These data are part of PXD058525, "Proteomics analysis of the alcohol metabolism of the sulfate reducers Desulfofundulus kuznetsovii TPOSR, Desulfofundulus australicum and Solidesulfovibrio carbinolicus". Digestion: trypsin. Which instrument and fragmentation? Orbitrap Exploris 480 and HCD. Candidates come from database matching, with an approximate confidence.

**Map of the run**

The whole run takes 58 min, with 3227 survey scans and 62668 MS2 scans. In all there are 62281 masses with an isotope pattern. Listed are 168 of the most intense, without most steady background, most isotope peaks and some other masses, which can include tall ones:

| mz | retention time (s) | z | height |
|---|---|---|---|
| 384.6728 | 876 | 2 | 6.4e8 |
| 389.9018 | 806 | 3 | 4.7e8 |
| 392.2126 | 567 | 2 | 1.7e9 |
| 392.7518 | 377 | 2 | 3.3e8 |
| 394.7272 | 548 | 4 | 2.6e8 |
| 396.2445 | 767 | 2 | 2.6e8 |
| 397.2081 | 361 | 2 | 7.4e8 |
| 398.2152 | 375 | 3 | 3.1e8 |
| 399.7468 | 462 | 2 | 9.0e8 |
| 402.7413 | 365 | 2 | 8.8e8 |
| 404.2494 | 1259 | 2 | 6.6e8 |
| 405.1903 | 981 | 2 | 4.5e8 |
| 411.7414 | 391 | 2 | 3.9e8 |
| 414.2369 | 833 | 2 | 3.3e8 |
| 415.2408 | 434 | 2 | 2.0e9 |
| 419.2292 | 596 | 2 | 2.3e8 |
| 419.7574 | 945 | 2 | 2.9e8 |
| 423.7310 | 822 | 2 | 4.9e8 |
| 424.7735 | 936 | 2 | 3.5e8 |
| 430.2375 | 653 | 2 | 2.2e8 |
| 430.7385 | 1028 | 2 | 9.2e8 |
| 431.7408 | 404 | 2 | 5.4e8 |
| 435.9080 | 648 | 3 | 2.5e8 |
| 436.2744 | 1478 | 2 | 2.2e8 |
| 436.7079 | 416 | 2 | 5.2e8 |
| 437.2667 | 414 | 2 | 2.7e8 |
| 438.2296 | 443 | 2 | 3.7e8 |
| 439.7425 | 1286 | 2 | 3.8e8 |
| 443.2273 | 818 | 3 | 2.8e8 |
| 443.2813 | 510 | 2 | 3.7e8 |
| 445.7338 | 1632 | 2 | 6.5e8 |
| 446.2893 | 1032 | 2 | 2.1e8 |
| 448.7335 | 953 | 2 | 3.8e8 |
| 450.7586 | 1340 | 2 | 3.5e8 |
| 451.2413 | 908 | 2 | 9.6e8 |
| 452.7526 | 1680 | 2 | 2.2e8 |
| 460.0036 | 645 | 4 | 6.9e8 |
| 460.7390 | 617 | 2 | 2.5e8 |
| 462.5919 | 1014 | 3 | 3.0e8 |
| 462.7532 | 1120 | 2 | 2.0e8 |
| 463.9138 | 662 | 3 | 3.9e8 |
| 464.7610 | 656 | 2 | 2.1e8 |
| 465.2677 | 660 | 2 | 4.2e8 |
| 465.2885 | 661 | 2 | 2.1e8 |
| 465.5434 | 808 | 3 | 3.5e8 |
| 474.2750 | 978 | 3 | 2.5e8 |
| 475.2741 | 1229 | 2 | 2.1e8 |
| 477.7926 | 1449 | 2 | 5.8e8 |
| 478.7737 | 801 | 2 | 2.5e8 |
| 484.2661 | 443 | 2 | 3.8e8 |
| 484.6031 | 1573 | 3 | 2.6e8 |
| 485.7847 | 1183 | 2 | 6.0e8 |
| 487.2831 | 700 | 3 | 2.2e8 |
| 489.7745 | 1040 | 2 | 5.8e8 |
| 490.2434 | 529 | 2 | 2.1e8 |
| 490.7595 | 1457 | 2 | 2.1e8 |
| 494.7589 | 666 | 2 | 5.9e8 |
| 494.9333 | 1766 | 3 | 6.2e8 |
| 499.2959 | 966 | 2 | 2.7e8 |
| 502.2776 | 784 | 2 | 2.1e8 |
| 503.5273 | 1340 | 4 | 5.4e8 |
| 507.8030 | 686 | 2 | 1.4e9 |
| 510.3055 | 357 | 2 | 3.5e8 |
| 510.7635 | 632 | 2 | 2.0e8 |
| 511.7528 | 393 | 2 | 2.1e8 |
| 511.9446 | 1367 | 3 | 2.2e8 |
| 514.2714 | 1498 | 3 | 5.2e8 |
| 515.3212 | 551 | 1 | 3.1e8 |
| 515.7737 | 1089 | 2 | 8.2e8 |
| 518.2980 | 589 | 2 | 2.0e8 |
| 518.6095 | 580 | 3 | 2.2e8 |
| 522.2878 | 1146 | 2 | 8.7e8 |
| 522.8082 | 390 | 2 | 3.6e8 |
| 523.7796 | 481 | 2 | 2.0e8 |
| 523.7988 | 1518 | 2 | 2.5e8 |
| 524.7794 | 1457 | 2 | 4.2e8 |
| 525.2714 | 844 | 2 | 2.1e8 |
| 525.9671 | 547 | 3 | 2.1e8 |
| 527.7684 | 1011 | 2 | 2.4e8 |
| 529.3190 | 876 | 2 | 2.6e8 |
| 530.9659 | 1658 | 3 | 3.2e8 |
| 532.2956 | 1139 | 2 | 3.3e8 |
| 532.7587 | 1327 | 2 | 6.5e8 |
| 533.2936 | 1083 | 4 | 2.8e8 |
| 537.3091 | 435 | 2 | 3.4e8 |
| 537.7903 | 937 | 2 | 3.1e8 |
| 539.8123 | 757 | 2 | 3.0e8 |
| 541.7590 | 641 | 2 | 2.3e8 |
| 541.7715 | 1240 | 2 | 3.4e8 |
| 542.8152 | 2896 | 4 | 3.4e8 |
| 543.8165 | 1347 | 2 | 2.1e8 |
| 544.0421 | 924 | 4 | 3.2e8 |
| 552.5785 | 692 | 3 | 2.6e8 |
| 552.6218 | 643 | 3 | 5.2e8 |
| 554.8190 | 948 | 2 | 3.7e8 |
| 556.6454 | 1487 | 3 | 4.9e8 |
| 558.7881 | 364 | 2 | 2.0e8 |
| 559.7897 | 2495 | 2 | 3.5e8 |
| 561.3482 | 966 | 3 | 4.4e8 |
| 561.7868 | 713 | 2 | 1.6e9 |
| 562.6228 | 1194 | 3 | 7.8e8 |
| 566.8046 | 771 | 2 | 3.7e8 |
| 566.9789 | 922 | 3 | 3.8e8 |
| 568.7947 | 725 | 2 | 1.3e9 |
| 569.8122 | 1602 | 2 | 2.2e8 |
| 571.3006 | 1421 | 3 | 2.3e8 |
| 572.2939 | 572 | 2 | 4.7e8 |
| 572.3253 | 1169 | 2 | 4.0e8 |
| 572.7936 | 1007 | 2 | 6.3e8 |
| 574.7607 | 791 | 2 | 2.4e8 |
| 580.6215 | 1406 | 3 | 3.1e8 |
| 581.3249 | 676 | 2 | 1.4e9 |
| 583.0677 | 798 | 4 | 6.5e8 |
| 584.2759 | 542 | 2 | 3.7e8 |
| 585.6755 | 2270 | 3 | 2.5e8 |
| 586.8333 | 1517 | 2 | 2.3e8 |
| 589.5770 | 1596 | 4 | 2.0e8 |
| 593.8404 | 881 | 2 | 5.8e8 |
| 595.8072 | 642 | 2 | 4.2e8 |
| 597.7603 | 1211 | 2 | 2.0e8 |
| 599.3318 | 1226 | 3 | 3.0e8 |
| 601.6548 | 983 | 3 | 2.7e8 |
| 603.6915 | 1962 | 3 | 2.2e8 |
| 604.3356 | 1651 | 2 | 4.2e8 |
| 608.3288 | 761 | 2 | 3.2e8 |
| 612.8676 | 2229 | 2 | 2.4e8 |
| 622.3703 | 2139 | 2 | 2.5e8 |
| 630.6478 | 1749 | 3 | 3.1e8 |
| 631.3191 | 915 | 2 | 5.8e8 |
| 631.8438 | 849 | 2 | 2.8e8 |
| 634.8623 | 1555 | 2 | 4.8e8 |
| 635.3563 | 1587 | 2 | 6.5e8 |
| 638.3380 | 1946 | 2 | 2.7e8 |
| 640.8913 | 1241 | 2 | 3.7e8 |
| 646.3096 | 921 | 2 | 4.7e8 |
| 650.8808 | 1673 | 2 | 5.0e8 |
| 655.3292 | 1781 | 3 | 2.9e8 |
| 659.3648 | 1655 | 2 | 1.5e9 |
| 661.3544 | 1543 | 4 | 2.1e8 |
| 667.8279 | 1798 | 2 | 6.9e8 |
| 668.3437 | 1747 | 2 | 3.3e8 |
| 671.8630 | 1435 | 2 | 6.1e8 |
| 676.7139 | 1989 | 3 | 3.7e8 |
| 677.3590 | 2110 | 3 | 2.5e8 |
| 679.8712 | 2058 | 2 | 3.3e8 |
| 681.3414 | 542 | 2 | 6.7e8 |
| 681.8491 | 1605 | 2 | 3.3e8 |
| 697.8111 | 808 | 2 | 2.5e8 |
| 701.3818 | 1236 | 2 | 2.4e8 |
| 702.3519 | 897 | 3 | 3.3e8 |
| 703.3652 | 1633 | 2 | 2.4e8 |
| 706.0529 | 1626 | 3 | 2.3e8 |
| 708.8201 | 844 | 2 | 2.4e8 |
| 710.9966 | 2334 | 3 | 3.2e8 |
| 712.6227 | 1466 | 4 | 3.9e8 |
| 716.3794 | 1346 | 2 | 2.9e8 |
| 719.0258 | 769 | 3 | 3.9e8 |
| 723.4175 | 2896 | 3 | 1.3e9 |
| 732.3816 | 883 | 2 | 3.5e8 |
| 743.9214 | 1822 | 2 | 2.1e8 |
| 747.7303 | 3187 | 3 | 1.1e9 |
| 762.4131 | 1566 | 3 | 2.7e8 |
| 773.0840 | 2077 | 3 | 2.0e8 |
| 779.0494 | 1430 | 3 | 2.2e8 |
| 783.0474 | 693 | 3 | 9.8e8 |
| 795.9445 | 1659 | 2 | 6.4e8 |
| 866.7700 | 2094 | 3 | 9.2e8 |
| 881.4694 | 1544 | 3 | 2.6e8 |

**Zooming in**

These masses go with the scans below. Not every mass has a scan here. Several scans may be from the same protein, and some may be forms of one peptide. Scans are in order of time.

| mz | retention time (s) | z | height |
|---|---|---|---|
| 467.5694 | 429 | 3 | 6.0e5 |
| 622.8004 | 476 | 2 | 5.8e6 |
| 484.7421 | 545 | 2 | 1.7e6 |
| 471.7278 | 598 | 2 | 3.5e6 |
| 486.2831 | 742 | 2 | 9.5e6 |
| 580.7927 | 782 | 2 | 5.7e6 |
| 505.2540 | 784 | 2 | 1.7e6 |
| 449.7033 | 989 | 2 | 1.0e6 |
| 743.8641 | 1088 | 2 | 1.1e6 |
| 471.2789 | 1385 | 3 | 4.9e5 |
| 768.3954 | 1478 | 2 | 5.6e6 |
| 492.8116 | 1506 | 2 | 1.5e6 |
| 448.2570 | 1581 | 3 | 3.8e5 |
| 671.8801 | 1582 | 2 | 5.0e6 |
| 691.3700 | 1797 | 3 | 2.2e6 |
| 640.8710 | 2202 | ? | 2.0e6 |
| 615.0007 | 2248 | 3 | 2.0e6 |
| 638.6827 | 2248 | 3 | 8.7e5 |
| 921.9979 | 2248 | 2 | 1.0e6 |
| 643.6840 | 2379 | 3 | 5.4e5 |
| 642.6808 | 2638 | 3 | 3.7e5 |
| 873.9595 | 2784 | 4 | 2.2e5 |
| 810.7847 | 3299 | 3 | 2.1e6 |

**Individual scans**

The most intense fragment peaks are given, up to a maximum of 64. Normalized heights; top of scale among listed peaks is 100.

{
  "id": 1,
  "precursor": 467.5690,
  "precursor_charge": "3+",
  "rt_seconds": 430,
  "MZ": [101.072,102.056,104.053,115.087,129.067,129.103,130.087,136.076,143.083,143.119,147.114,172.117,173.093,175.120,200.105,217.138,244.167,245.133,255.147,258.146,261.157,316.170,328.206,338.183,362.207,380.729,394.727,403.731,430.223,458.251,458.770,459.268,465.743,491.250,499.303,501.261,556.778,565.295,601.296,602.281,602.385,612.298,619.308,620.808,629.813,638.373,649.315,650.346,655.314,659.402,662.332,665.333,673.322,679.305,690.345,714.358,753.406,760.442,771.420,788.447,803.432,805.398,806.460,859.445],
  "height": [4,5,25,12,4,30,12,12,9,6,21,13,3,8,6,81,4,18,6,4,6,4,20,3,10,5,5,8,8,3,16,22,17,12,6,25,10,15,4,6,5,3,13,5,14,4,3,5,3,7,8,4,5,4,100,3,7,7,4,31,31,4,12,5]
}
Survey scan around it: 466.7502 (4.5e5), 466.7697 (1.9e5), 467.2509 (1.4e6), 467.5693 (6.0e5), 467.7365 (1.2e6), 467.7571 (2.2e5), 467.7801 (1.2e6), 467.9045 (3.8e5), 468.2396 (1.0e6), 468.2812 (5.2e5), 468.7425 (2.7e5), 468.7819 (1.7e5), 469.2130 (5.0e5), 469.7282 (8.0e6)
Interpretation: AAEQAAGAAEEARR
Confidence: confident, 99%
Next best: none close
Source protein: Methyl-accepting chemotaxis protein (C3Y92_16440, A0A4P6HPW1, Solidesulfovibrio carbinolicus)
Assigned peaks: 101.07 is imm(Q), 102.06 is imm(E), 115.09 is a2, 143.08 is b2, 175.12 is y1, 430.22 is y8++, 465.74 is y9++, 501.26 is y10++, 556.78 is y11-NH3++, 565.30 is y11++, 620.81 is y12-H2O++, 629.81 is y12++, 665.33 is y13++, 714.36 is y6-NH3, 859.45 is y8
Probable co-eluting peptide: KRFGLGEK/2 at m/z 467.78, with 147.11 is y1, 602.39 is b5, 659.40 is b6, 788.45 is b7, 806.46 is y7

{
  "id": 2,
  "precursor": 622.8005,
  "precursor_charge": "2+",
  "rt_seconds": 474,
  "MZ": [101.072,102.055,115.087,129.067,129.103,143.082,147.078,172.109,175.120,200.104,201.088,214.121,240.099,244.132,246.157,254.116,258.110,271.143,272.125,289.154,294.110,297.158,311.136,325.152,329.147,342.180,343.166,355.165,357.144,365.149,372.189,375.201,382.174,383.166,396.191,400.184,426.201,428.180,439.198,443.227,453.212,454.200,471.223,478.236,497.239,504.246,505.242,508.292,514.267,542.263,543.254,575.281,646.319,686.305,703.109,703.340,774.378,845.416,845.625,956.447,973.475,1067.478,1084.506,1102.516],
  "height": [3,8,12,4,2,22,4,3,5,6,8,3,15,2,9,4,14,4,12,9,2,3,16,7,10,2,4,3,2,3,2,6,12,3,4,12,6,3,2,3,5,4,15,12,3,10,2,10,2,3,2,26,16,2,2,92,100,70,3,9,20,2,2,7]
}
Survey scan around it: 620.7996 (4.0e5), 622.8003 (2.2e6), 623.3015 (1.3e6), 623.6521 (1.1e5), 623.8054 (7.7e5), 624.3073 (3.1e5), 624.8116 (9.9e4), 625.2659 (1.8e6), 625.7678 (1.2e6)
Relative to scan 1, this peptide measures about 156.10 Da lighter. Recurring here: scan 1's b2 and y1. Moved by the same mass: that scan's y8 to 703.34 (y7 here).
Interpretation: AAEQAAGAAEEAR
Confidence: confident, 99%
Next best: none close
Source protein: Methyl-accepting chemotaxis protein (C3Y92_16440, A0A4P6HPW1, Solidesulfovibrio carbinolicus)
Assigned peaks: 101.07 is imm(Q), 102.06 is imm(E), 115.09 is a2, 129.07 is int AG, 143.08 is b2, 172.11 is int QA-CO, 175.12 is y1, 200.10 is int QA, 201.09 is int AE, 240.10 is int EQ-H2O, 244.13 is a3, 246.16 is y2, 254.12 is b3-H2O, 258.11 is int EQ, 271.14 is int QAA, 272.13 is b3, 311.14 is int AEQ-H2O, 329.15 is int AEQ, 343.17 is y7-H2O++, 372.19 is a4, 375.20 is y3, 382.17 is b4-H2O, 400.18 is b4, 443.23 is a5, 453.21 is b5-H2O, 454.20 is b5-NH3, 471.22 is b5, 478.24 is y10-H2O++, 504.25 is y4, 514.27 is a6, 542.26 is b6, 543.25 is y11-NH3++, 575.28 is y5, 646.32 is y6, 703.34 is y7, 774.38 is y8, 845.42 is y9, 956.45 is y10-NH3, 973.48 is y10, 1084.51 is y11-H2O, 1102.52 is y11

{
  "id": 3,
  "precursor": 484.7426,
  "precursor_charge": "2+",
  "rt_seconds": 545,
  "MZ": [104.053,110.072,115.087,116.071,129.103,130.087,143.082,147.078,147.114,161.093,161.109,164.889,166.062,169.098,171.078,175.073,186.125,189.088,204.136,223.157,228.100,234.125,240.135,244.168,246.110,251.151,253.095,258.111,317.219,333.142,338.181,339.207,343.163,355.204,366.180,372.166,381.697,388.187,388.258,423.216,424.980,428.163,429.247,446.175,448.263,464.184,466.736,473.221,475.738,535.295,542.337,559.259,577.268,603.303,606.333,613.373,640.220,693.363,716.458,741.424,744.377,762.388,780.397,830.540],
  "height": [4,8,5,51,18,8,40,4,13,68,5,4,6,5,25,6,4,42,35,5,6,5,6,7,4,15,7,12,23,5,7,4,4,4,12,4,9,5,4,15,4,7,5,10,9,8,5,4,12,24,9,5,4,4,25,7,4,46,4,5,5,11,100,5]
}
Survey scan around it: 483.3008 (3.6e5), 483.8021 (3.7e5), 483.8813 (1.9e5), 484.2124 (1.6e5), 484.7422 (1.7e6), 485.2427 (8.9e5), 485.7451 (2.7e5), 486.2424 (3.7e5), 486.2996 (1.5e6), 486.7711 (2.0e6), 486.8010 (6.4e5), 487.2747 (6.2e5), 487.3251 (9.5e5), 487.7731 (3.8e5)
Interpretation: STSSASMIGK
Confidence: confident, 99%
Next best: none close
Source protein: Methyl-accepting chemotaxis protein (C3Y92_16440, A0A4P6HPW1, Solidesulfovibrio carbinolicus)
Assigned peaks: 104.05 is imm(M), 129.10 is y1-H2O, 130.09 is y1-NH3, 147.08 is int SS-CO, 147.11 is y1, 161.09 is a2, 171.08 is b2-H2O, 175.07 is int SS, 186.13 is y2-H2O, 189.09 is b2, 204.14 is y2, 228.10 is int SSA-H2O, 246.11 is int SSA, 258.11 is b3-H2O, 317.22 is y3, 333.14 is int SSAS, 338.18 is y7-H2O++, 381.70 is y8-H2O++, 448.26 is y4, 475.74 is p-H2O++, 535.30 is y5, 606.33 is y6, 693.36 is y7, 762.39 is y8-H2O, 780.40 is y8

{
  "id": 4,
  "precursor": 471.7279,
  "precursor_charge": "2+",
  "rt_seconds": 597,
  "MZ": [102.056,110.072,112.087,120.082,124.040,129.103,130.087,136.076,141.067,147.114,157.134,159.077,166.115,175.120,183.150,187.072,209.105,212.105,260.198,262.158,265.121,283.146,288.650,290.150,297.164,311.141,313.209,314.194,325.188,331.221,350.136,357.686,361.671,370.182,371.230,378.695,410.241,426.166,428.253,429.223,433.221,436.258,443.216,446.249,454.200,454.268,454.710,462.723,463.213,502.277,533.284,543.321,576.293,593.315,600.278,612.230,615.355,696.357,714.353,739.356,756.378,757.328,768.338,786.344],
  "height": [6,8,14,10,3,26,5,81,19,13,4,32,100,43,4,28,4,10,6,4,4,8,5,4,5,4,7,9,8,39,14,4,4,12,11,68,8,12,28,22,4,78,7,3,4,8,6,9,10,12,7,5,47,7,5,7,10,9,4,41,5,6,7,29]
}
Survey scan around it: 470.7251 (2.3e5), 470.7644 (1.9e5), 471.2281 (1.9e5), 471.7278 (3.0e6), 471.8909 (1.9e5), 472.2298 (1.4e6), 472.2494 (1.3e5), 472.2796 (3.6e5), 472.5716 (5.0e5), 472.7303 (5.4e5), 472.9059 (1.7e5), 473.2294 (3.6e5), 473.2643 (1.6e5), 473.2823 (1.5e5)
Interpretation: GEYFDRR
Confidence: confident, 99%
Next best: none close
Source protein: Glycogen synthase (glgA, A0A4P6HKG6, Solidesulfovibrio carbinolicus)
Assigned peaks: 102.06 is imm(E), 112.09 is imm(R-NH3), 120.08 is imm(F), 136.08 is imm(Y), 159.08 is a2, 175.12 is y1, 187.07 is b2, 283.15 is int YF-CO, 288.65 is y4-NH3++, 297.16 is y4++, 311.14 is int YF, 313.21 is y2-H2O, 314.19 is y2-NH3, 331.22 is y2, 350.14 is b3, 370.18 is y5-NH3++, 378.70 is y5++, 426.17 is int YFD, 429.22 is y3-NH3, 443.22 is y6++, 446.25 is y3, 462.72 is p-H2O++, 463.21 is p-NH3++, 576.29 is y4-NH3, 593.32 is y4, 612.23 is b5, 739.36 is y5-NH3, 756.38 is y5, 768.34 is b6

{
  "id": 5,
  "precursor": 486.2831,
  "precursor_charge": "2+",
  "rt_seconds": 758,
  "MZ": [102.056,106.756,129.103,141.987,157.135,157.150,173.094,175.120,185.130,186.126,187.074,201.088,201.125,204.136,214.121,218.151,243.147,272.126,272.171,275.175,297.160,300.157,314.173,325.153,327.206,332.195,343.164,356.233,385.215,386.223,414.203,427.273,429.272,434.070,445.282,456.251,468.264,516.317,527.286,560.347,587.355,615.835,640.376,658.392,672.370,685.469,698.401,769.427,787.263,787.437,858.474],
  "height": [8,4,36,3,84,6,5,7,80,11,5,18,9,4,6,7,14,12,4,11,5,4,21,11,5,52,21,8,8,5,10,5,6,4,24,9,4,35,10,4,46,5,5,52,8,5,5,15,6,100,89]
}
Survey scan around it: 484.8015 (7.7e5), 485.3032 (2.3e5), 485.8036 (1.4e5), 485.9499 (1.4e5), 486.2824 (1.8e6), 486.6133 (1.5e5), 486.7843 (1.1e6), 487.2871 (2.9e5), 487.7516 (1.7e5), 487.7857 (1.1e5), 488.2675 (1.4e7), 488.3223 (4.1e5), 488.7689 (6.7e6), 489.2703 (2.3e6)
Interpretation: IAEAAAIGGKA
Confidence: confident, 99%
Next best: none close
Source protein: Response regulator (C3Y92_02645, A0A4P6HHF5, Solidesulfovibrio carbinolicus)
Assigned peaks: 102.06 is imm(E), 157.14 is a2, 173.09 is int AE-CO, 185.13 is b2, 186.13 is int GK, 201.09 is int AE, 201.13 is y2-NH3, 214.12 is int AAA, 218.15 is y2, 243.15 is int GGK, 272.13 is int AEA, 275.18 is y3, 314.17 is b3, 327.21 is int AAAI, 332.20 is y4, 343.16 is int AEAA, 356.23 is int IGGK, 385.22 is b4, 445.28 is y5, 456.25 is b5, 516.32 is y6, 527.29 is b6, 587.36 is y7, 640.38 is b7, 658.39 is y8, 769.43 is y9-H2O, 787.44 is y9, 858.47 is y10

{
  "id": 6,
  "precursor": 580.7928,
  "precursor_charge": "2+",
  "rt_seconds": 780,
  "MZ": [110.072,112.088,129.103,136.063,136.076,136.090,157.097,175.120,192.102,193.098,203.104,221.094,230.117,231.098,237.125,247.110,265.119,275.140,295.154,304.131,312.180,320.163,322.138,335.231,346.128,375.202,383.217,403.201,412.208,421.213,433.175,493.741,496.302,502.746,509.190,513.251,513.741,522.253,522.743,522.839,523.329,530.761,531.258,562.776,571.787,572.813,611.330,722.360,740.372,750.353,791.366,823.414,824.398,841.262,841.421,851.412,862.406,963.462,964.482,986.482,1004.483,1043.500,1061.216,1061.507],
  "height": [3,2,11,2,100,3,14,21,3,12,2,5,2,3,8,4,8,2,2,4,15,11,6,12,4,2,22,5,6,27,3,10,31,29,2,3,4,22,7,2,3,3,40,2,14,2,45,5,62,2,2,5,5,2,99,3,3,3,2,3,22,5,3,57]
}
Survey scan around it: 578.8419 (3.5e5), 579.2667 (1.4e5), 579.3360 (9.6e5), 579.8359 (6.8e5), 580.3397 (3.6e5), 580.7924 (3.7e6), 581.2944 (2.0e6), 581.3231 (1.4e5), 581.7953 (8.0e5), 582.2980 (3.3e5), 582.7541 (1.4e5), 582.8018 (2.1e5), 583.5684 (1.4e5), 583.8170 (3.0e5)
Interpretation: VGYTEDLAHR
Confidence: confident, 99%
Next best: none close
Source protein: Glycogen synthase (glgA, A0A4P6HKG6, Solidesulfovibrio carbinolicus)
Assigned peaks: 110.07 is imm(H), 112.09 is imm(R-NH3), 129.10 is a2, 136.08 is imm(Y), 157.10 is b2, 175.12 is y1, 193.10 is int GY-CO, 203.10 is int TE-CO, 221.09 is int GY, 231.10 is int TE, 237.13 is int YT-CO, 247.11 is int YT-H2O, 265.12 is int YT, 295.15 is y2-NH3, 312.18 is y2, 320.16 is b3, 346.13 is int TED, 383.22 is y3, 403.20 is b4-H2O, 412.21 is y7-H2O++, 421.21 is b4, 496.30 is y4, 502.75 is y8++, 509.19 is int YTED, 522.25 is y9-H2O++, 522.74 is y9-NH3++, 531.26 is y9++, 571.79 is p-H2O++, 611.33 is y5, 722.36 is y6-H2O, 740.37 is y6, 823.41 is y7-H2O, 824.40 is y7-NH3, 841.42 is y7, 986.48 is y8-H2O, 1004.48 is y8, 1043.50 is y9-H2O, 1061.51 is y9

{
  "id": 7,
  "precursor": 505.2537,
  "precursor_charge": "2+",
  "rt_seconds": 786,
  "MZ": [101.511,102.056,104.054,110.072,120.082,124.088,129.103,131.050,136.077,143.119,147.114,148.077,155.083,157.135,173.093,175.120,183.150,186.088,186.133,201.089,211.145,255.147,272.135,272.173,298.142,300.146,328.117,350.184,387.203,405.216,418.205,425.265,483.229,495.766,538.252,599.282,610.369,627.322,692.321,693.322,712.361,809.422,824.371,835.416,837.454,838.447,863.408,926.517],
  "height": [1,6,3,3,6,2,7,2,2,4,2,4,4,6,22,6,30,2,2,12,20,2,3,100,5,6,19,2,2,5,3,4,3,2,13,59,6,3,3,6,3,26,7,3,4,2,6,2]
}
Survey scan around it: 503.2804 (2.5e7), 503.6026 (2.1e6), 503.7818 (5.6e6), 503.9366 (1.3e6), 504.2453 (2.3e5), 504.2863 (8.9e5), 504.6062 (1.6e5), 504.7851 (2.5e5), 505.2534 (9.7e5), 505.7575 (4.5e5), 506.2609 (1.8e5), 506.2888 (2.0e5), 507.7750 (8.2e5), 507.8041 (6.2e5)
Interpretation: AEPLPDDPR
Confidence: confident, 99%
Next best: none close
Source protein: Methyl-accepting chemotaxis protein (C3Y92_16440, A0A4P6HPW1, Solidesulfovibrio carbinolicus)
Assigned peaks: 102.06 is imm(E), 173.09 is a2, 175.12 is y1, 183.15 is int PL-CO, 201.09 is b2, 211.15 is int PL, 255.15 is y2-NH3, 272.17 is y2, 298.14 is b3, 300.15 is y5++, 328.12 is int PDD, 387.20 is y3, 405.22 is y7++, 538.25 is int PLPDD, 599.28 is y5, 712.36 is y6, 809.42 is y7

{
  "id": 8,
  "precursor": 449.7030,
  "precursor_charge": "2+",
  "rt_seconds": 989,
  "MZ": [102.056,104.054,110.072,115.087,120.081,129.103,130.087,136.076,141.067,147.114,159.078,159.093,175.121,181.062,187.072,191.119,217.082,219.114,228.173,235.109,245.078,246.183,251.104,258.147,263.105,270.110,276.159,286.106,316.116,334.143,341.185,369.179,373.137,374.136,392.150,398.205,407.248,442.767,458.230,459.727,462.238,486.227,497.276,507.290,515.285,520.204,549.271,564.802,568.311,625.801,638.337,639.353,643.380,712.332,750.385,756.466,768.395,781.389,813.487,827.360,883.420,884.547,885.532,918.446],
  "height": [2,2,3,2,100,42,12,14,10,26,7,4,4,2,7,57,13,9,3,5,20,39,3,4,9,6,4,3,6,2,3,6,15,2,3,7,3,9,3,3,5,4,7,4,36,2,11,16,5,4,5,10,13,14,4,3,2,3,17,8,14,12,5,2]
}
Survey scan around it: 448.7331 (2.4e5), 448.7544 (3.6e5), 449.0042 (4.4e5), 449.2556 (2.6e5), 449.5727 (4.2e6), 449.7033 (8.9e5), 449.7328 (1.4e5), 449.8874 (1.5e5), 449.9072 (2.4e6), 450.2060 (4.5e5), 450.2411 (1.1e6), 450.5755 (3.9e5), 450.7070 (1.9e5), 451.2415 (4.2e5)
Interpretation: ADYSWEK
Confidence: confident, 98%
Next best: none close
Source protein: Glycogen synthase (glgA, A0A4P6HKG6, Solidesulfovibrio carbinolicus)
Assigned peaks: 102.06 is imm(E), 129.10 is y1-H2O, 130.09 is y1-NH3, 136.08 is imm(Y), 147.11 is y1, 159.08 is a2, 159.09 is imm(W), 187.07 is b2, 258.15 is y2-H2O, 276.16 is y2, 462.24 is y3, 549.27 is y4, 712.33 is y5, 827.36 is y6
Probable co-eluting peptide: AFDEAGIKPGDVK/3 at m/z 449.57, with 219.11 is b2, 246.18 is y2, 334.14 is b3, 515.29 is y5, 643.38 is y6, 756.47 is y7, 813.49 is y8

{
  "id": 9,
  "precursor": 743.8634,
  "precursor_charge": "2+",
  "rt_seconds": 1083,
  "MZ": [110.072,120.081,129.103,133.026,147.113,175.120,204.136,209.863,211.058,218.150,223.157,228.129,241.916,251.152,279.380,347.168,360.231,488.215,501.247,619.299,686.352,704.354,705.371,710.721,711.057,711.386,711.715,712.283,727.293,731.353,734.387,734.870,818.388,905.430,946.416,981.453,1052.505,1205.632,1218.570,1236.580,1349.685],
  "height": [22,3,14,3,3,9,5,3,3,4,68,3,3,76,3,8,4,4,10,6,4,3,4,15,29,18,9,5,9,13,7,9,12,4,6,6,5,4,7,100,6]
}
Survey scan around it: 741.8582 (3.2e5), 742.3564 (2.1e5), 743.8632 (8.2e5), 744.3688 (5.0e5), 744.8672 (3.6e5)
Interpretation: HLPSAYSPDDLSGK
Confidence: probable, 90%
Next best: none close
Source protein: Glycogen synthase (glgA, A0A4P6HKG6, Solidesulfovibrio carbinolicus)
Assigned peaks: 110.07 is imm(H), 129.10 is y1-H2O, 147.11 is y1, 204.14 is y2, 223.16 is a2, 251.15 is b2, 731.35 is y7, 734.87 is p-H2O++, 818.39 is y8, 981.45 is y9, 1052.51 is y10, 1218.57 is y12-H2O, 1236.58 is y12

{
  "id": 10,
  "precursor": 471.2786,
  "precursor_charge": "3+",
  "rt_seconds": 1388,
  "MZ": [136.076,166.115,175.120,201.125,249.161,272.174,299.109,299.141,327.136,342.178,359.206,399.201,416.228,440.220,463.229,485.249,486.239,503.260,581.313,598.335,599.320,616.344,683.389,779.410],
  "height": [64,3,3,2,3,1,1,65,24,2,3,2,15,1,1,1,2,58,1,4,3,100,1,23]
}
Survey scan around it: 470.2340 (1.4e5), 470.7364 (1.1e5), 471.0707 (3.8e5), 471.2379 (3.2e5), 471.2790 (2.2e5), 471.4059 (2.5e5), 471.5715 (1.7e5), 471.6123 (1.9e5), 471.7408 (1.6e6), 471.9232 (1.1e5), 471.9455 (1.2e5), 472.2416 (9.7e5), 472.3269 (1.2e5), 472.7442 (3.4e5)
Interpretation: RNLVAELGLDRR
Confidence: possible, 50%
Next best: none close
Source protein: Glycogen synthase (glgA, A0A4P6HKG6, Solidesulfovibrio carbinolicus), if the peptide is right
Assigned peaks: 166.12 is y2++, 175.12 is y1, 598.34 is y5-H2O, 599.32 is y5-NH3, 616.34 is y5, 683.39 is b6

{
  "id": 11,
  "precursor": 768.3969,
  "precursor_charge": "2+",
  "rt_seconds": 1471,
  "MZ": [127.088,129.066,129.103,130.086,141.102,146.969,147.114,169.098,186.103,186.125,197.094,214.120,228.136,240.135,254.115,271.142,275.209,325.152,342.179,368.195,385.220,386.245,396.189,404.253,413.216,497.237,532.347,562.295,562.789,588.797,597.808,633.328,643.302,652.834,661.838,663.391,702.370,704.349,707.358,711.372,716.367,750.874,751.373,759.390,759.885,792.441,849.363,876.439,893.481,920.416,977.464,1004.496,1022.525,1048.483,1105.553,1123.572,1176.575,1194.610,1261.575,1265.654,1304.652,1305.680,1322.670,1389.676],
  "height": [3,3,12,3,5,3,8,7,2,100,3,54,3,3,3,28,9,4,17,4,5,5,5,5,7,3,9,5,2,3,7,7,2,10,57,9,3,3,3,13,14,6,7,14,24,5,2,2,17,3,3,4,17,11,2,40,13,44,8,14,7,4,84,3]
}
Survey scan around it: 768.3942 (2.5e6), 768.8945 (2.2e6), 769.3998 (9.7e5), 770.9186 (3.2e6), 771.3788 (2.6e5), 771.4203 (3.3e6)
Interpretation: AAAGAAVVDDSVAAIGR, carrying a sodium ion in place of a proton (+21.982 Da) at an undetermined site
Confidence: possible, 40%
Next best: none close
Source protein: Methyl-accepting chemotaxis protein (C3Y92_16440, A0A4P6HPW1, Solidesulfovibrio carbinolicus), if the peptide is right
Assigned peaks: 129.07 is int AG, 186.13 is a3, 214.12 is b3, 271.14 is b4, 342.18 is b5, 385.22 is a6, 413.22 is b6, 562.30 is y11++, 588.80 is y12-H2O++, 597.81 is y12++, 633.33 is y13++, 652.83 is y14-H2O++, 661.84 is y14++, 759.39 is p-H2O++, 759.89 is p-NH3++, 1105.55 is y11-H2O, 1123.57 is y11, 1194.61 is y12, 1265.65 is y13, 1304.65 is b15, 1322.67 is y14

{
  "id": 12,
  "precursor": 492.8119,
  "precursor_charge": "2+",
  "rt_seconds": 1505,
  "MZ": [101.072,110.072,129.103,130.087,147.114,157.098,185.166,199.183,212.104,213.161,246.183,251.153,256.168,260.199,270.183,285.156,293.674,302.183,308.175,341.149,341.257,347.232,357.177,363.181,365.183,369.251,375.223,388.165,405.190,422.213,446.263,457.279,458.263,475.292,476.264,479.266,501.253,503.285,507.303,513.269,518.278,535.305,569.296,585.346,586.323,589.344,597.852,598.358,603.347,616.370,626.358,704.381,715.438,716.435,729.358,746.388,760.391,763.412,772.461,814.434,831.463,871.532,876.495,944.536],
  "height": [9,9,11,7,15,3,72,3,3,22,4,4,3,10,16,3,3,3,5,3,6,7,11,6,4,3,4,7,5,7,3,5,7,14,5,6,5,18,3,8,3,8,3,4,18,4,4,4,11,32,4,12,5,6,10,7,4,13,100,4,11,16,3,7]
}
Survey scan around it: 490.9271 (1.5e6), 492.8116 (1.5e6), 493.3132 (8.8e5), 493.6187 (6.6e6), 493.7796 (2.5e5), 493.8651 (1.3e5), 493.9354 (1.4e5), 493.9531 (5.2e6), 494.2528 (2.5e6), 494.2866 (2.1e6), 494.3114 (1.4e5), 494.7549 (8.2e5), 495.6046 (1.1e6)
Interpretation: IVGVLGADIK
Confidence: confident, 99%
Next best: none close
Source protein: Methyl-accepting chemotaxis protein (C3Y92_16440, A0A4P6HPW1, Solidesulfovibrio carbinolicus)
Assigned peaks: 129.10 is y1-H2O, 130.09 is y1-NH3, 147.11 is y1, 157.10 is int VG, 185.17 is a2, 213.16 is b2, 256.17 is int VGV, 260.20 is y2, 270.18 is b3, 341.26 is a4, 357.18 is int LGAD, 369.25 is b4, 375.22 is y3, 446.26 is y4, 503.29 is y5, 598.36 is y6-H2O, 616.37 is y6, 715.44 is y7, 772.46 is y8, 871.53 is y9
Probable co-eluting peptide: NGIHIIDLQQTVK/3 at m/z 493.62, with 246.18 is y2, 285.16 is b3, 347.23 is y3, 475.29 is y4, 535.31 is b5, 603.35 is y5, 716.44 is y6, 763.41 is b7, 831.46 is y7, 876.50 is b8

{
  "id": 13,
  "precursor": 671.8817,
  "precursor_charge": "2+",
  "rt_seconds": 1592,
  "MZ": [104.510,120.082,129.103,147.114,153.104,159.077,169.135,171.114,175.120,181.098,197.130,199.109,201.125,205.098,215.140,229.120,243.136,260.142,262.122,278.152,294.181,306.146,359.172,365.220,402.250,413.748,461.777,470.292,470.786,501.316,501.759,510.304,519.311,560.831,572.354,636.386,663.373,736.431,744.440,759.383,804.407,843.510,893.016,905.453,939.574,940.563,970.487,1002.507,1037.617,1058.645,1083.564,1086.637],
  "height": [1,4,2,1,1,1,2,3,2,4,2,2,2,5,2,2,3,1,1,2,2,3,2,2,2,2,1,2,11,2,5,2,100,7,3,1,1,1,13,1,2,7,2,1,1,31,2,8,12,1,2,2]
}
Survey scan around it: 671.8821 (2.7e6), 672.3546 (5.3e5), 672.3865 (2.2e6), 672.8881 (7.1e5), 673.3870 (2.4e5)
Interpretation: FGTPPVATAVGGLR
Confidence: confident, 99%
Next best: none close
Source protein: Glycogen synthase (glgA, A0A4P6HKG6, Solidesulfovibrio carbinolicus)
Assigned peaks: 120.08 is imm(F), 159.08 is int GT, 169.14 is int PV-CO, 171.11 is int VA, 175.12 is y1, 181.10 is int TP-H2O, 197.13 is int PV, 199.11 is int TP, 205.10 is b2, 278.15 is a3, 294.18 is int PPV, 306.15 is b3, 365.22 is int PPVA, 402.25 is y4, 413.75 is y9-NH3++, 461.78 is y10-H2O++, 470.79 is y10++, 501.32 is y5, 510.30 is y11-H2O++, 519.31 is y11++, 560.83 is y12-H2O++, 572.35 is y6, 663.37 is p-NH3++, 744.44 is y8, 843.51 is y9, 940.56 is y10, 1037.62 is y11

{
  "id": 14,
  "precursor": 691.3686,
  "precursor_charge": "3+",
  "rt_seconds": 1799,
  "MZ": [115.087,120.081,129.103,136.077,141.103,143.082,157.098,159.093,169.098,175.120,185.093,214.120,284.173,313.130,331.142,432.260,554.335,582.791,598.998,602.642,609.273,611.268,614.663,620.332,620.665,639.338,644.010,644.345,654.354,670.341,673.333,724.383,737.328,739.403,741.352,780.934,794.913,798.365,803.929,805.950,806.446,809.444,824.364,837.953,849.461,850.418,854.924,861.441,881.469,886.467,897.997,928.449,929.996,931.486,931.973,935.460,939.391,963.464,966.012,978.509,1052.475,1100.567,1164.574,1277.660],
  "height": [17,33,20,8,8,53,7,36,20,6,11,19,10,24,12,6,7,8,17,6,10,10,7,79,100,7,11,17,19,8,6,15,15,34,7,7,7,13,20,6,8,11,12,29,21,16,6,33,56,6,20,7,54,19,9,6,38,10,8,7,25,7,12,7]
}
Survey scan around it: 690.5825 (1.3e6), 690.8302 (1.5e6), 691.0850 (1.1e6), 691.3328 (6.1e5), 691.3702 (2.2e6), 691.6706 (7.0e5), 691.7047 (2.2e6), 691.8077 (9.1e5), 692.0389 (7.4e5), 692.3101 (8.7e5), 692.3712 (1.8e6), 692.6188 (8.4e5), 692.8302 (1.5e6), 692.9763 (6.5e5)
Interpretation: AAAPSGGLGLLGEKLQEAM(ox)SR
Confidence: confident, 99%
Next best: none close
Source protein: 30S ribosomal protein S1 (C3Y92_12240, A0A4P6HRL5, Solidesulfovibrio carbinolicus)
Assigned peaks: 115.09 is a2, 143.08 is b2, 175.12 is y1, 214.12 is b3, 582.79 is y10++, 609.27 is y5, 620.33 is y18+++, 620.67 is y18+++ iso1, 639.34 is y11++, 644.01 is y19+++, 644.35 is y19+++ iso1, 673.33 is y6-CH4SO, 724.38 is y13++, 737.33 is y6, 780.93 is y14++, 805.95 is y16-CH4SO++, 806.45 is y16-CH4SO++ iso1, 809.44 is y15++, 837.95 is y16++, 850.42 is y7, 881.47 is y17++, 898.00 is y18-CH4SO++, 930.00 is y18++, 978.51 is y8, 1164.57 is y10, 1277.66 is y11
Probable co-eluting peptide: GSWLDFDYDHK/2 at m/z 691.81, with 284.17 is y2, 331.14 is b3, 824.36 is y6, 939.39 is y7, 1052.48 is y8

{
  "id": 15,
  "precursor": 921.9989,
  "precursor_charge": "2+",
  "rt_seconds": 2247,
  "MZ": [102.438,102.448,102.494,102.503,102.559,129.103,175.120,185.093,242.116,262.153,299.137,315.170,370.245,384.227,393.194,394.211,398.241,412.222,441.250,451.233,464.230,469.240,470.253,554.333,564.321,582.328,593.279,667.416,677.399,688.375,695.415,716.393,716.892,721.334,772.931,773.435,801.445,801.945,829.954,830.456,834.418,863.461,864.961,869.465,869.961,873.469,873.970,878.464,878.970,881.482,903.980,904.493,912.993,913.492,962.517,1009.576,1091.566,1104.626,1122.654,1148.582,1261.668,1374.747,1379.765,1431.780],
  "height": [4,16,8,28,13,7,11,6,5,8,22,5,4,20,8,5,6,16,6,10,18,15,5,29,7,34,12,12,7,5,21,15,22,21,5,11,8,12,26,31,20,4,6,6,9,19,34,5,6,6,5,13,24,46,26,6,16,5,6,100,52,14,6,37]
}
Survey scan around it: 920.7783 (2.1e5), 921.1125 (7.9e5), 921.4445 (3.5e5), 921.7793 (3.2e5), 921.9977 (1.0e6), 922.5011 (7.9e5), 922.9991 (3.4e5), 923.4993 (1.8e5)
Interpretation: PSGGLGLLGEKLQEAMSR
Confidence: confident, 99%
Next best: none close
Source protein: 30S ribosomal protein S1 (C3Y92_12240, A0A4P6HRL5, Solidesulfovibrio carbinolicus)
Assigned peaks: 175.12 is y1, 185.09 is b2, 242.12 is b3, 262.15 is y2, 299.14 is b4, 315.17 is int GEK, 370.25 is int KLQ, 384.23 is a5, 393.19 is y3, 394.21 is b5-H2O, 412.22 is b5, 441.25 is a6, 451.23 is b6-H2O, 464.23 is y4, 469.24 is b6, 554.33 is a7, 564.32 is b7-H2O, 582.33 is b7, 593.28 is y5, 667.42 is a8, 677.40 is b8-H2O, 695.42 is b8, 716.39 is y13++, 716.89 is b15-H2O++, 721.33 is y6, 772.93 is y14++, 801.45 is y15++, 801.95 is y15++ iso1, 829.95 is y16++, 830.46 is y16++ iso1, 834.42 is y7, 863.46 is b10-H2O, 864.96 is y17-NH3++, 873.47 is y17++, 873.97 is y17++ iso1, 881.48 is b10, 912.99 is p-H2O++, 913.49 is p-NH3++, 962.52 is y8, 1009.58 is b11, 1091.57 is y9, 1122.65 is b12, 1148.58 is y10, 1261.67 is y11, 1374.75 is y12, 1379.77 is b14, 1431.78 is y13

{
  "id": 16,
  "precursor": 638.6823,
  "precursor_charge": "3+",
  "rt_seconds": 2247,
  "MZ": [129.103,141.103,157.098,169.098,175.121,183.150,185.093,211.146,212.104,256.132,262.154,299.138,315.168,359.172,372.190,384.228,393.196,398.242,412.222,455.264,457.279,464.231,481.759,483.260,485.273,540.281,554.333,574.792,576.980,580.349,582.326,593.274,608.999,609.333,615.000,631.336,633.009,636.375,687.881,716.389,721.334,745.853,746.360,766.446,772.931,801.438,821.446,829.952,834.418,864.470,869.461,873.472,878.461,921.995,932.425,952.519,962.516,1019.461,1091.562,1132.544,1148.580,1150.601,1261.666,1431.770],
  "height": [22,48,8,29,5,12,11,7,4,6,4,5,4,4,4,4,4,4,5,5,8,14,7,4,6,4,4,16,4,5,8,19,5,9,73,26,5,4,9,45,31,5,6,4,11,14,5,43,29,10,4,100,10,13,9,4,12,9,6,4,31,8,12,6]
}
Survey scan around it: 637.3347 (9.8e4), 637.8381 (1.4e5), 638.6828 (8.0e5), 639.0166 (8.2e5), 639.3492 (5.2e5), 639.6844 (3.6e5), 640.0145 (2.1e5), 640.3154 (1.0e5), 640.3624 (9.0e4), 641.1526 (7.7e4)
Compared with scan 15, the neutral mass is about 71.04 Da heavier. The two peak together, so the shorter may have broken off the longer in the ion source. Shared peaks include scan 15's y10, y11, y13, y13++, y14++, y15++, y16++ and y17++. Moved by the same mass: scan 15's b2 to 256.13 (b3 here), b5 to 483.26 (b6 here), b6 to 540.28 (b7 here), b8 to 766.45 (b9 here), b10 to 952.52 (b11 here).
Interpretation: APSGGLGLLGEKLQEAMSR
Confidence: confident, 99%
Next best: none close
Source protein: 30S ribosomal protein S1 (C3Y92_12240, A0A4P6HRL5, Solidesulfovibrio carbinolicus)
Assigned peaks: 141.10 is a2, 157.10 is int PS-CO, 169.10 is b2, 175.12 is y1, 185.09 is int PS, 256.13 is b3, 262.15 is y2, 299.14 is int PSGG, 315.17 is int GEK, 393.20 is y3, 412.22 is int PSGGL, 455.26 is a6, 464.23 is y4, 481.76 is y8++, 483.26 is b6, 540.28 is b7, 574.79 is y10++, 593.27 is y5, 615.00 is y18+++, 631.34 is y11++, 633.01 is p-NH3+++, 687.88 is y12++, 716.39 is y13++, 721.33 is y6, 766.45 is b9, 772.93 is y14++, 801.44 is y15++, 821.45 is y16-NH3++, 829.95 is y16++, 834.42 is y7, 864.47 is y17-H2O++, 873.47 is y17++, 922.00 is y18++, 952.52 is b11, 962.52 is y8, 1091.56 is y9, 1148.58 is y10, 1261.67 is y11, 1431.77 is y13

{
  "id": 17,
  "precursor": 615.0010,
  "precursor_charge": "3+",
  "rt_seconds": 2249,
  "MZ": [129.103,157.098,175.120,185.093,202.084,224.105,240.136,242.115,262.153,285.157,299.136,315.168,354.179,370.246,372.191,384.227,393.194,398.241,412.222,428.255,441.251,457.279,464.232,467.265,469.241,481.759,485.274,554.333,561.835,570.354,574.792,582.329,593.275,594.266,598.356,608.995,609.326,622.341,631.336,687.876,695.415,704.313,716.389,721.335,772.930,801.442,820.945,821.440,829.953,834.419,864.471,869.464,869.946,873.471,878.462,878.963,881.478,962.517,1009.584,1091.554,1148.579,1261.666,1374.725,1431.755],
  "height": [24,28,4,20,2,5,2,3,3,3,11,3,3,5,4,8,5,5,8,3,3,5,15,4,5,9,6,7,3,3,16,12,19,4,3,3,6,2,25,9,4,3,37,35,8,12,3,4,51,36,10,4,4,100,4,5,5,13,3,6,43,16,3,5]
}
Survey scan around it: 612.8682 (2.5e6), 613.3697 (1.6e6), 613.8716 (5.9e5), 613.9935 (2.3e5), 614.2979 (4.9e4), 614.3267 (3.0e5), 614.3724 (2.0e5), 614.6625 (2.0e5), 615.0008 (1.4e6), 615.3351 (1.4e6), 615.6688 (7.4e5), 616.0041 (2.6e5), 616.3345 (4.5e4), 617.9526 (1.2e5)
Same neutral mass as scan 15, in a different charge state and at about the same time. The peaks in common include scan 15's y9, y10, y11, y13++, y14++, y15++, y16++ and y17++.
Interpretation: PSGGLGLLGEKLQEAMSR
Confidence: confident, 99%
Next best: none close
Source protein: 30S ribosomal protein S1 (C3Y92_12240, A0A4P6HRL5, Solidesulfovibrio carbinolicus)
Assigned peaks: 157.10 is a2, 175.12 is y1, 185.09 is b2, 202.08 is int SGG, 224.11 is b3-H2O, 242.12 is b3, 262.15 is y2, 285.16 is int GGLG, 299.14 is b4, 315.17 is int GEK, 370.25 is int KLQ, 384.23 is a5, 393.19 is y3, 412.22 is b5, 428.26 is int LGEK, 441.25 is a6, 464.23 is y4, 469.24 is b6, 481.76 is y8++, 554.33 is a7, 561.84 is b12++, 574.79 is y10++, 582.33 is b7, 593.28 is y5, 609.00 is p-H2O+++, 609.33 is p-NH3+++, 631.34 is y11++, 687.88 is y12++, 695.42 is b8, 704.31 is y6-NH3, 716.39 is y13++, 721.34 is y6, 772.93 is y14++, 801.44 is y15++, 820.95 is y16-H2O++, 821.44 is y16-NH3++, 829.95 is y16++, 834.42 is y7, 864.47 is y17-H2O++, 873.47 is y17++, 881.48 is b10, 962.52 is y8, 1009.58 is b11, 1091.55 is y9, 1148.58 is y10, 1261.67 is y11

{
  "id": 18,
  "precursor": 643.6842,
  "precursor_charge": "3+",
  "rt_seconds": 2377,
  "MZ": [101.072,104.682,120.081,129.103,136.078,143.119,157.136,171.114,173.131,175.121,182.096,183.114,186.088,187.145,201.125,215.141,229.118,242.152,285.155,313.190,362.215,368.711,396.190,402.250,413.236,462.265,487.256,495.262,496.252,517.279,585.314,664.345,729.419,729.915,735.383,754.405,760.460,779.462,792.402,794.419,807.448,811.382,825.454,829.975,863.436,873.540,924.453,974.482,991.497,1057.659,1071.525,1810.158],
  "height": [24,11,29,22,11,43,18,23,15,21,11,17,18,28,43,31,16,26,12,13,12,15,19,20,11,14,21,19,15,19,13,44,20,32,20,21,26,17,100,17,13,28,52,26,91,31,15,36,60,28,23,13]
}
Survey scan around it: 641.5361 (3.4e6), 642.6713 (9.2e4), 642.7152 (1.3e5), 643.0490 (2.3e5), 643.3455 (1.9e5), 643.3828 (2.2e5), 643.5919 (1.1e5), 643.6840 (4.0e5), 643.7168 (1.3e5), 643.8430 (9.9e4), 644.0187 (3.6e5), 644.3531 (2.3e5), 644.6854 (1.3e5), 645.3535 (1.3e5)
Interpretation: EVGQVIQAIQAGAFDNIR
Confidence: confident, 99%
Next best: none close
Source protein: Methyl-accepting chemotaxis protein (C3Y92_16440, A0A4P6HPW1, Solidesulfovibrio carbinolicus)
Assigned peaks: 101.07 is imm(Q), 120.08 is imm(F), 175.12 is y1, 186.09 is int GQ, 201.13 is a2, 229.12 is b2, 242.15 is int IQ, 285.16 is int VGQ, 313.19 is int IQA, 396.19 is b4-H2O, 402.25 is y3, 495.26 is b5-H2O, 496.25 is y9++, 517.28 is y4, 664.35 is y5, 735.38 is y6, 754.41 is b7, 792.40 is y7, 807.45 is b8-H2O, 825.45 is b8, 863.44 is y8, 974.48 is y9-NH3, 991.50 is y9

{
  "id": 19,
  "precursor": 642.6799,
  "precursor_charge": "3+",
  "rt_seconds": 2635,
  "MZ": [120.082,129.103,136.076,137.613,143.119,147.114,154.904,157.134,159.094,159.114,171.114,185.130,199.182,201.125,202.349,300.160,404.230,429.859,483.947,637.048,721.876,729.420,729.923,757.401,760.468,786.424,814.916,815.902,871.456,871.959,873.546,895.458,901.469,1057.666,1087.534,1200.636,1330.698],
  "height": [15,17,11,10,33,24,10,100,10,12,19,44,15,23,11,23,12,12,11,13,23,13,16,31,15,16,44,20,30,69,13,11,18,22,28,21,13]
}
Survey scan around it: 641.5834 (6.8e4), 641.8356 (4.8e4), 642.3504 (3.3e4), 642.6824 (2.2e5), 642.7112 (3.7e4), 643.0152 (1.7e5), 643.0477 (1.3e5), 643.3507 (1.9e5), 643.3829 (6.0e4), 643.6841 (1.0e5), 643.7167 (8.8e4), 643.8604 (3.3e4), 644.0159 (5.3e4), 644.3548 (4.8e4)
Interpretation: AILDALELWDRPEAWK
Confidence: confident, 99%
Next best: none close
Source protein: Glycogen synthase (glgA, A0A4P6HKG6, Solidesulfovibrio carbinolicus)
Assigned peaks: 129.10 is y1-H2O, 147.11 is y1, 157.13 is a2, 159.09 is imm(W), 185.13 is b2, 300.16 is int LDA, 404.23 is y3, 721.88 is y11++, 757.40 is y12++, 786.42 is y6, 814.92 is y13++, 871.46 is y14++, 901.47 is y7, 1087.53 is y8, 1200.64 is y9

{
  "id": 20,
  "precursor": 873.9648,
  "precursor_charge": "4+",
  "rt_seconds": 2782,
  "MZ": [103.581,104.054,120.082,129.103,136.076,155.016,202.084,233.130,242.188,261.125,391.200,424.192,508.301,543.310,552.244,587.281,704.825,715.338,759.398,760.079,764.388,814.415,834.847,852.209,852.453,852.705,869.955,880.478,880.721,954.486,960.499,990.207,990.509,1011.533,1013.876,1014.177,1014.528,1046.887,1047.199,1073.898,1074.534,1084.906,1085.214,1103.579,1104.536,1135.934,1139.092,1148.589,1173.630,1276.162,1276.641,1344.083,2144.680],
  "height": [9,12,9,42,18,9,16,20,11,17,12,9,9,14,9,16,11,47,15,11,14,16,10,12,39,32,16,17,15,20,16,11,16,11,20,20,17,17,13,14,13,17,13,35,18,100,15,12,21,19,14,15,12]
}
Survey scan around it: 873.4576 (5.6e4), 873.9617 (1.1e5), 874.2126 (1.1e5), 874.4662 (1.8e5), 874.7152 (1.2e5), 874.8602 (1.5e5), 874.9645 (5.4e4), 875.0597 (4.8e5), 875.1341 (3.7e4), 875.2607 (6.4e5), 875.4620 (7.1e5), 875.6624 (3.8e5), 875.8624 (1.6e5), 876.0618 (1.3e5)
Interpretation: LKASLEAMVAAMAGQLALVRDHAAEADAQAAAAEK
Confidence: possible, 60%
Next best: none close
Source protein: Methyl-accepting chemotaxis protein (C3Y92_16440, A0A4P6HPW1, Solidesulfovibrio carbinolicus), if the peptide is right
Assigned peaks: 104.05 is imm(M), 129.10 is y1-H2O, 242.19 is b2, 543.31 is b11++, 759.40 is y8, 954.49 is y19++, 1074.53 is y11, 1103.58 is y22++, 1139.09 is b22++

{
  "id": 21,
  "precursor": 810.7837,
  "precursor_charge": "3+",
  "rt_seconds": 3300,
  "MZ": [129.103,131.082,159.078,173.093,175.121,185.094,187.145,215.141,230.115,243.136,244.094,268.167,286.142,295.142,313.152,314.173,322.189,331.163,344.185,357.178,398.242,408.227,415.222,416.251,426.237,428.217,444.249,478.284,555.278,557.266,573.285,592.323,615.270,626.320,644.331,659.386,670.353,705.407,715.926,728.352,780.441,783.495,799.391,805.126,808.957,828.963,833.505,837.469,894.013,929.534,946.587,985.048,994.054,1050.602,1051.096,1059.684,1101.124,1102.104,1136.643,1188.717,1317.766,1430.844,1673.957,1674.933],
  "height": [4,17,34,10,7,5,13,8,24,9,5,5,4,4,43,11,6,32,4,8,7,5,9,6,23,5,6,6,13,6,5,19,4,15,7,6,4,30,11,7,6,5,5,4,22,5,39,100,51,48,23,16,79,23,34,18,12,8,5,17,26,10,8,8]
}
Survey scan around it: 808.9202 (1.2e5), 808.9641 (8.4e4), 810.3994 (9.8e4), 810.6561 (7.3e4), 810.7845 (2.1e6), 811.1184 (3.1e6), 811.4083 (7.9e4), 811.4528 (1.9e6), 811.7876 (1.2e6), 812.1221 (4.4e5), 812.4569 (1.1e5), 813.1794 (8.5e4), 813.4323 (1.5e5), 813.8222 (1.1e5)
Interpretation: SAATIEALGGEIEELIKLNGVFR
Confidence: confident, 99%
Next best: none close
Source protein: Methyl-accepting chemotaxis protein (C3Y92_16440, A0A4P6HPW1, Solidesulfovibrio carbinolicus)
Assigned peaks: 131.08 is a2, 159.08 is b2, 173.09 is int AT, 175.12 is y1, 187.15 is int TI-CO, 215.14 is int TI, 230.12 is b3, 243.14 is int IE, 244.09 is int GGE, 313.15 is b4-H2O, 314.17 is int IEA, 322.19 is y2, 331.16 is b4, 344.19 is int TIE, 357.18 is int LGGE, 415.22 is int ATIE, 416.25 is a5, 426.24 is b5-H2O, 444.25 is b5, 478.28 is y4, 555.28 is b6-H2O, 573.29 is b6, 592.32 is y5, 626.32 is b7-H2O, 644.33 is b7, 659.39 is y11++, 705.41 is y6, 715.93 is y12++, 780.44 is y13++, 808.96 is y14++, 828.96 is y15-NH3++, 833.51 is y7, 837.47 is y15++, 894.01 is y16++, 929.53 is y17++, 946.59 is y8, 985.05 is y18-H2O++, 994.05 is y18++, 1050.60 is y19++, 1051.10 is y19++ iso1, 1059.68 is y9, 1101.12 is y20++, 1136.64 is y21++, 1188.72 is y10, 1317.77 is y11, 1430.84 is y12, 1673.96 is y15

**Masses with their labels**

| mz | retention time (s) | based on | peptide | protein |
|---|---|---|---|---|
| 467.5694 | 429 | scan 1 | AAEQAAGAAEEARR | Methyl-accepting chemotaxis protein (A0A4P6HPW1) |
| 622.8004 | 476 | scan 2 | AAEQAAGAAEEAR | Methyl-accepting chemotaxis protein (A0A4P6HPW1) |
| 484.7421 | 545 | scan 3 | STSSASMIGK | Methyl-accepting chemotaxis protein (A0A4P6HPW1) |
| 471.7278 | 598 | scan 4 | GEYFDRR | glgA |
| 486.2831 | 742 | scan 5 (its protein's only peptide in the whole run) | IAEAAAIGGKA | Response regulator (A0A4P6HHF5) (rests on one peptide) |
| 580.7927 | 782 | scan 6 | VGYTEDLAHR | glgA |
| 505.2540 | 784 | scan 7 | AEPLPDDPR | Methyl-accepting chemotaxis protein (A0A4P6HPW1) |
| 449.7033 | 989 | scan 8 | ADYSWEK | glgA |
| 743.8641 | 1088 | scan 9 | HLPSAYSPDDLSGK | glgA |
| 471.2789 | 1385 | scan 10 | RNLVAELGLDRR (only a guess) | glgA, if the peptide is right |
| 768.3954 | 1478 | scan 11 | AAAGAAVVDDSVAAIGR + a sodium ion in place of a proton (+21.982 Da) (site open) (only a guess) | Methyl-accepting chemotaxis protein (A0A4P6HPW1), if the peptide is right |
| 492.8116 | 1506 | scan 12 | IVGVLGADIK | Methyl-accepting chemotaxis protein (A0A4P6HPW1) |
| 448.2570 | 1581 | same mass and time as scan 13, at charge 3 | FGTPPVATAVGGLR | glgA |
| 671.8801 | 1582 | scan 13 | FGTPPVATAVGGLR | glgA |
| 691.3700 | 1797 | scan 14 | AAAPSGGLGLLGEKLQEAM(ox)SR | 30S ribosomal protein S1 (A0A4P6HRL5) |
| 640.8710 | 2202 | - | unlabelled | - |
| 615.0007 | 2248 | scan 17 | PSGGLGLLGEKLQEAMSR | 30S ribosomal protein S1 (A0A4P6HRL5) |
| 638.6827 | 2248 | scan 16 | APSGGLGLLGEKLQEAMSR | 30S ribosomal protein S1 (A0A4P6HRL5) |
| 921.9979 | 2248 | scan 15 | PSGGLGLLGEKLQEAMSR | 30S ribosomal protein S1 (A0A4P6HRL5) |
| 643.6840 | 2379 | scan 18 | EVGQVIQAIQAGAFDNIR | Methyl-accepting chemotaxis protein (A0A4P6HPW1) |
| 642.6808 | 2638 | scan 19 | AILDALELWDRPEAWK | glgA |
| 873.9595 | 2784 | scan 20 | LKASLEAMVAAMAGQLALVRDHAAEADAQAAAAEK (uncertain) | Methyl-accepting chemotaxis protein (A0A4P6HPW1), if the peptide is right |
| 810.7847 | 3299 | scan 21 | SAATIEALGGEIEELIKLNGVFR | Methyl-accepting chemotaxis protein (A0A4P6HPW1) |

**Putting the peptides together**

- Scans 1, 2, 3, 7, 12, 18 and 21: 7 peptides of Methyl-accepting chemotaxis protein (C3Y92_16440, A0A4P6HPW1, Solidesulfovibrio carbinolicus). These scans cover residues 122-130, 250-263, 358-375, 450-472, 538-547 and 592-601 of its 604 residues. Scans 11 and 20 may belong here too.
- Scans 4, 6, 8, 9, 13 and 19: 6 peptides of Glycogen synthase (glgA, A0A4P6HKG6, Solidesulfovibrio carbinolicus). These scans cover residues 94-100, 269-282, 363-372, 399-412, 439-454 and 463-469 of its 485 residues. Scan 10 may belong here too.
- Scans 14, 15, 16 and 17: 3 peptides of 30S ribosomal protein S1 (C3Y92_12240, A0A4P6HRL5, Solidesulfovibrio carbinolicus). These scans cover residues 469-489 of its 492 residues.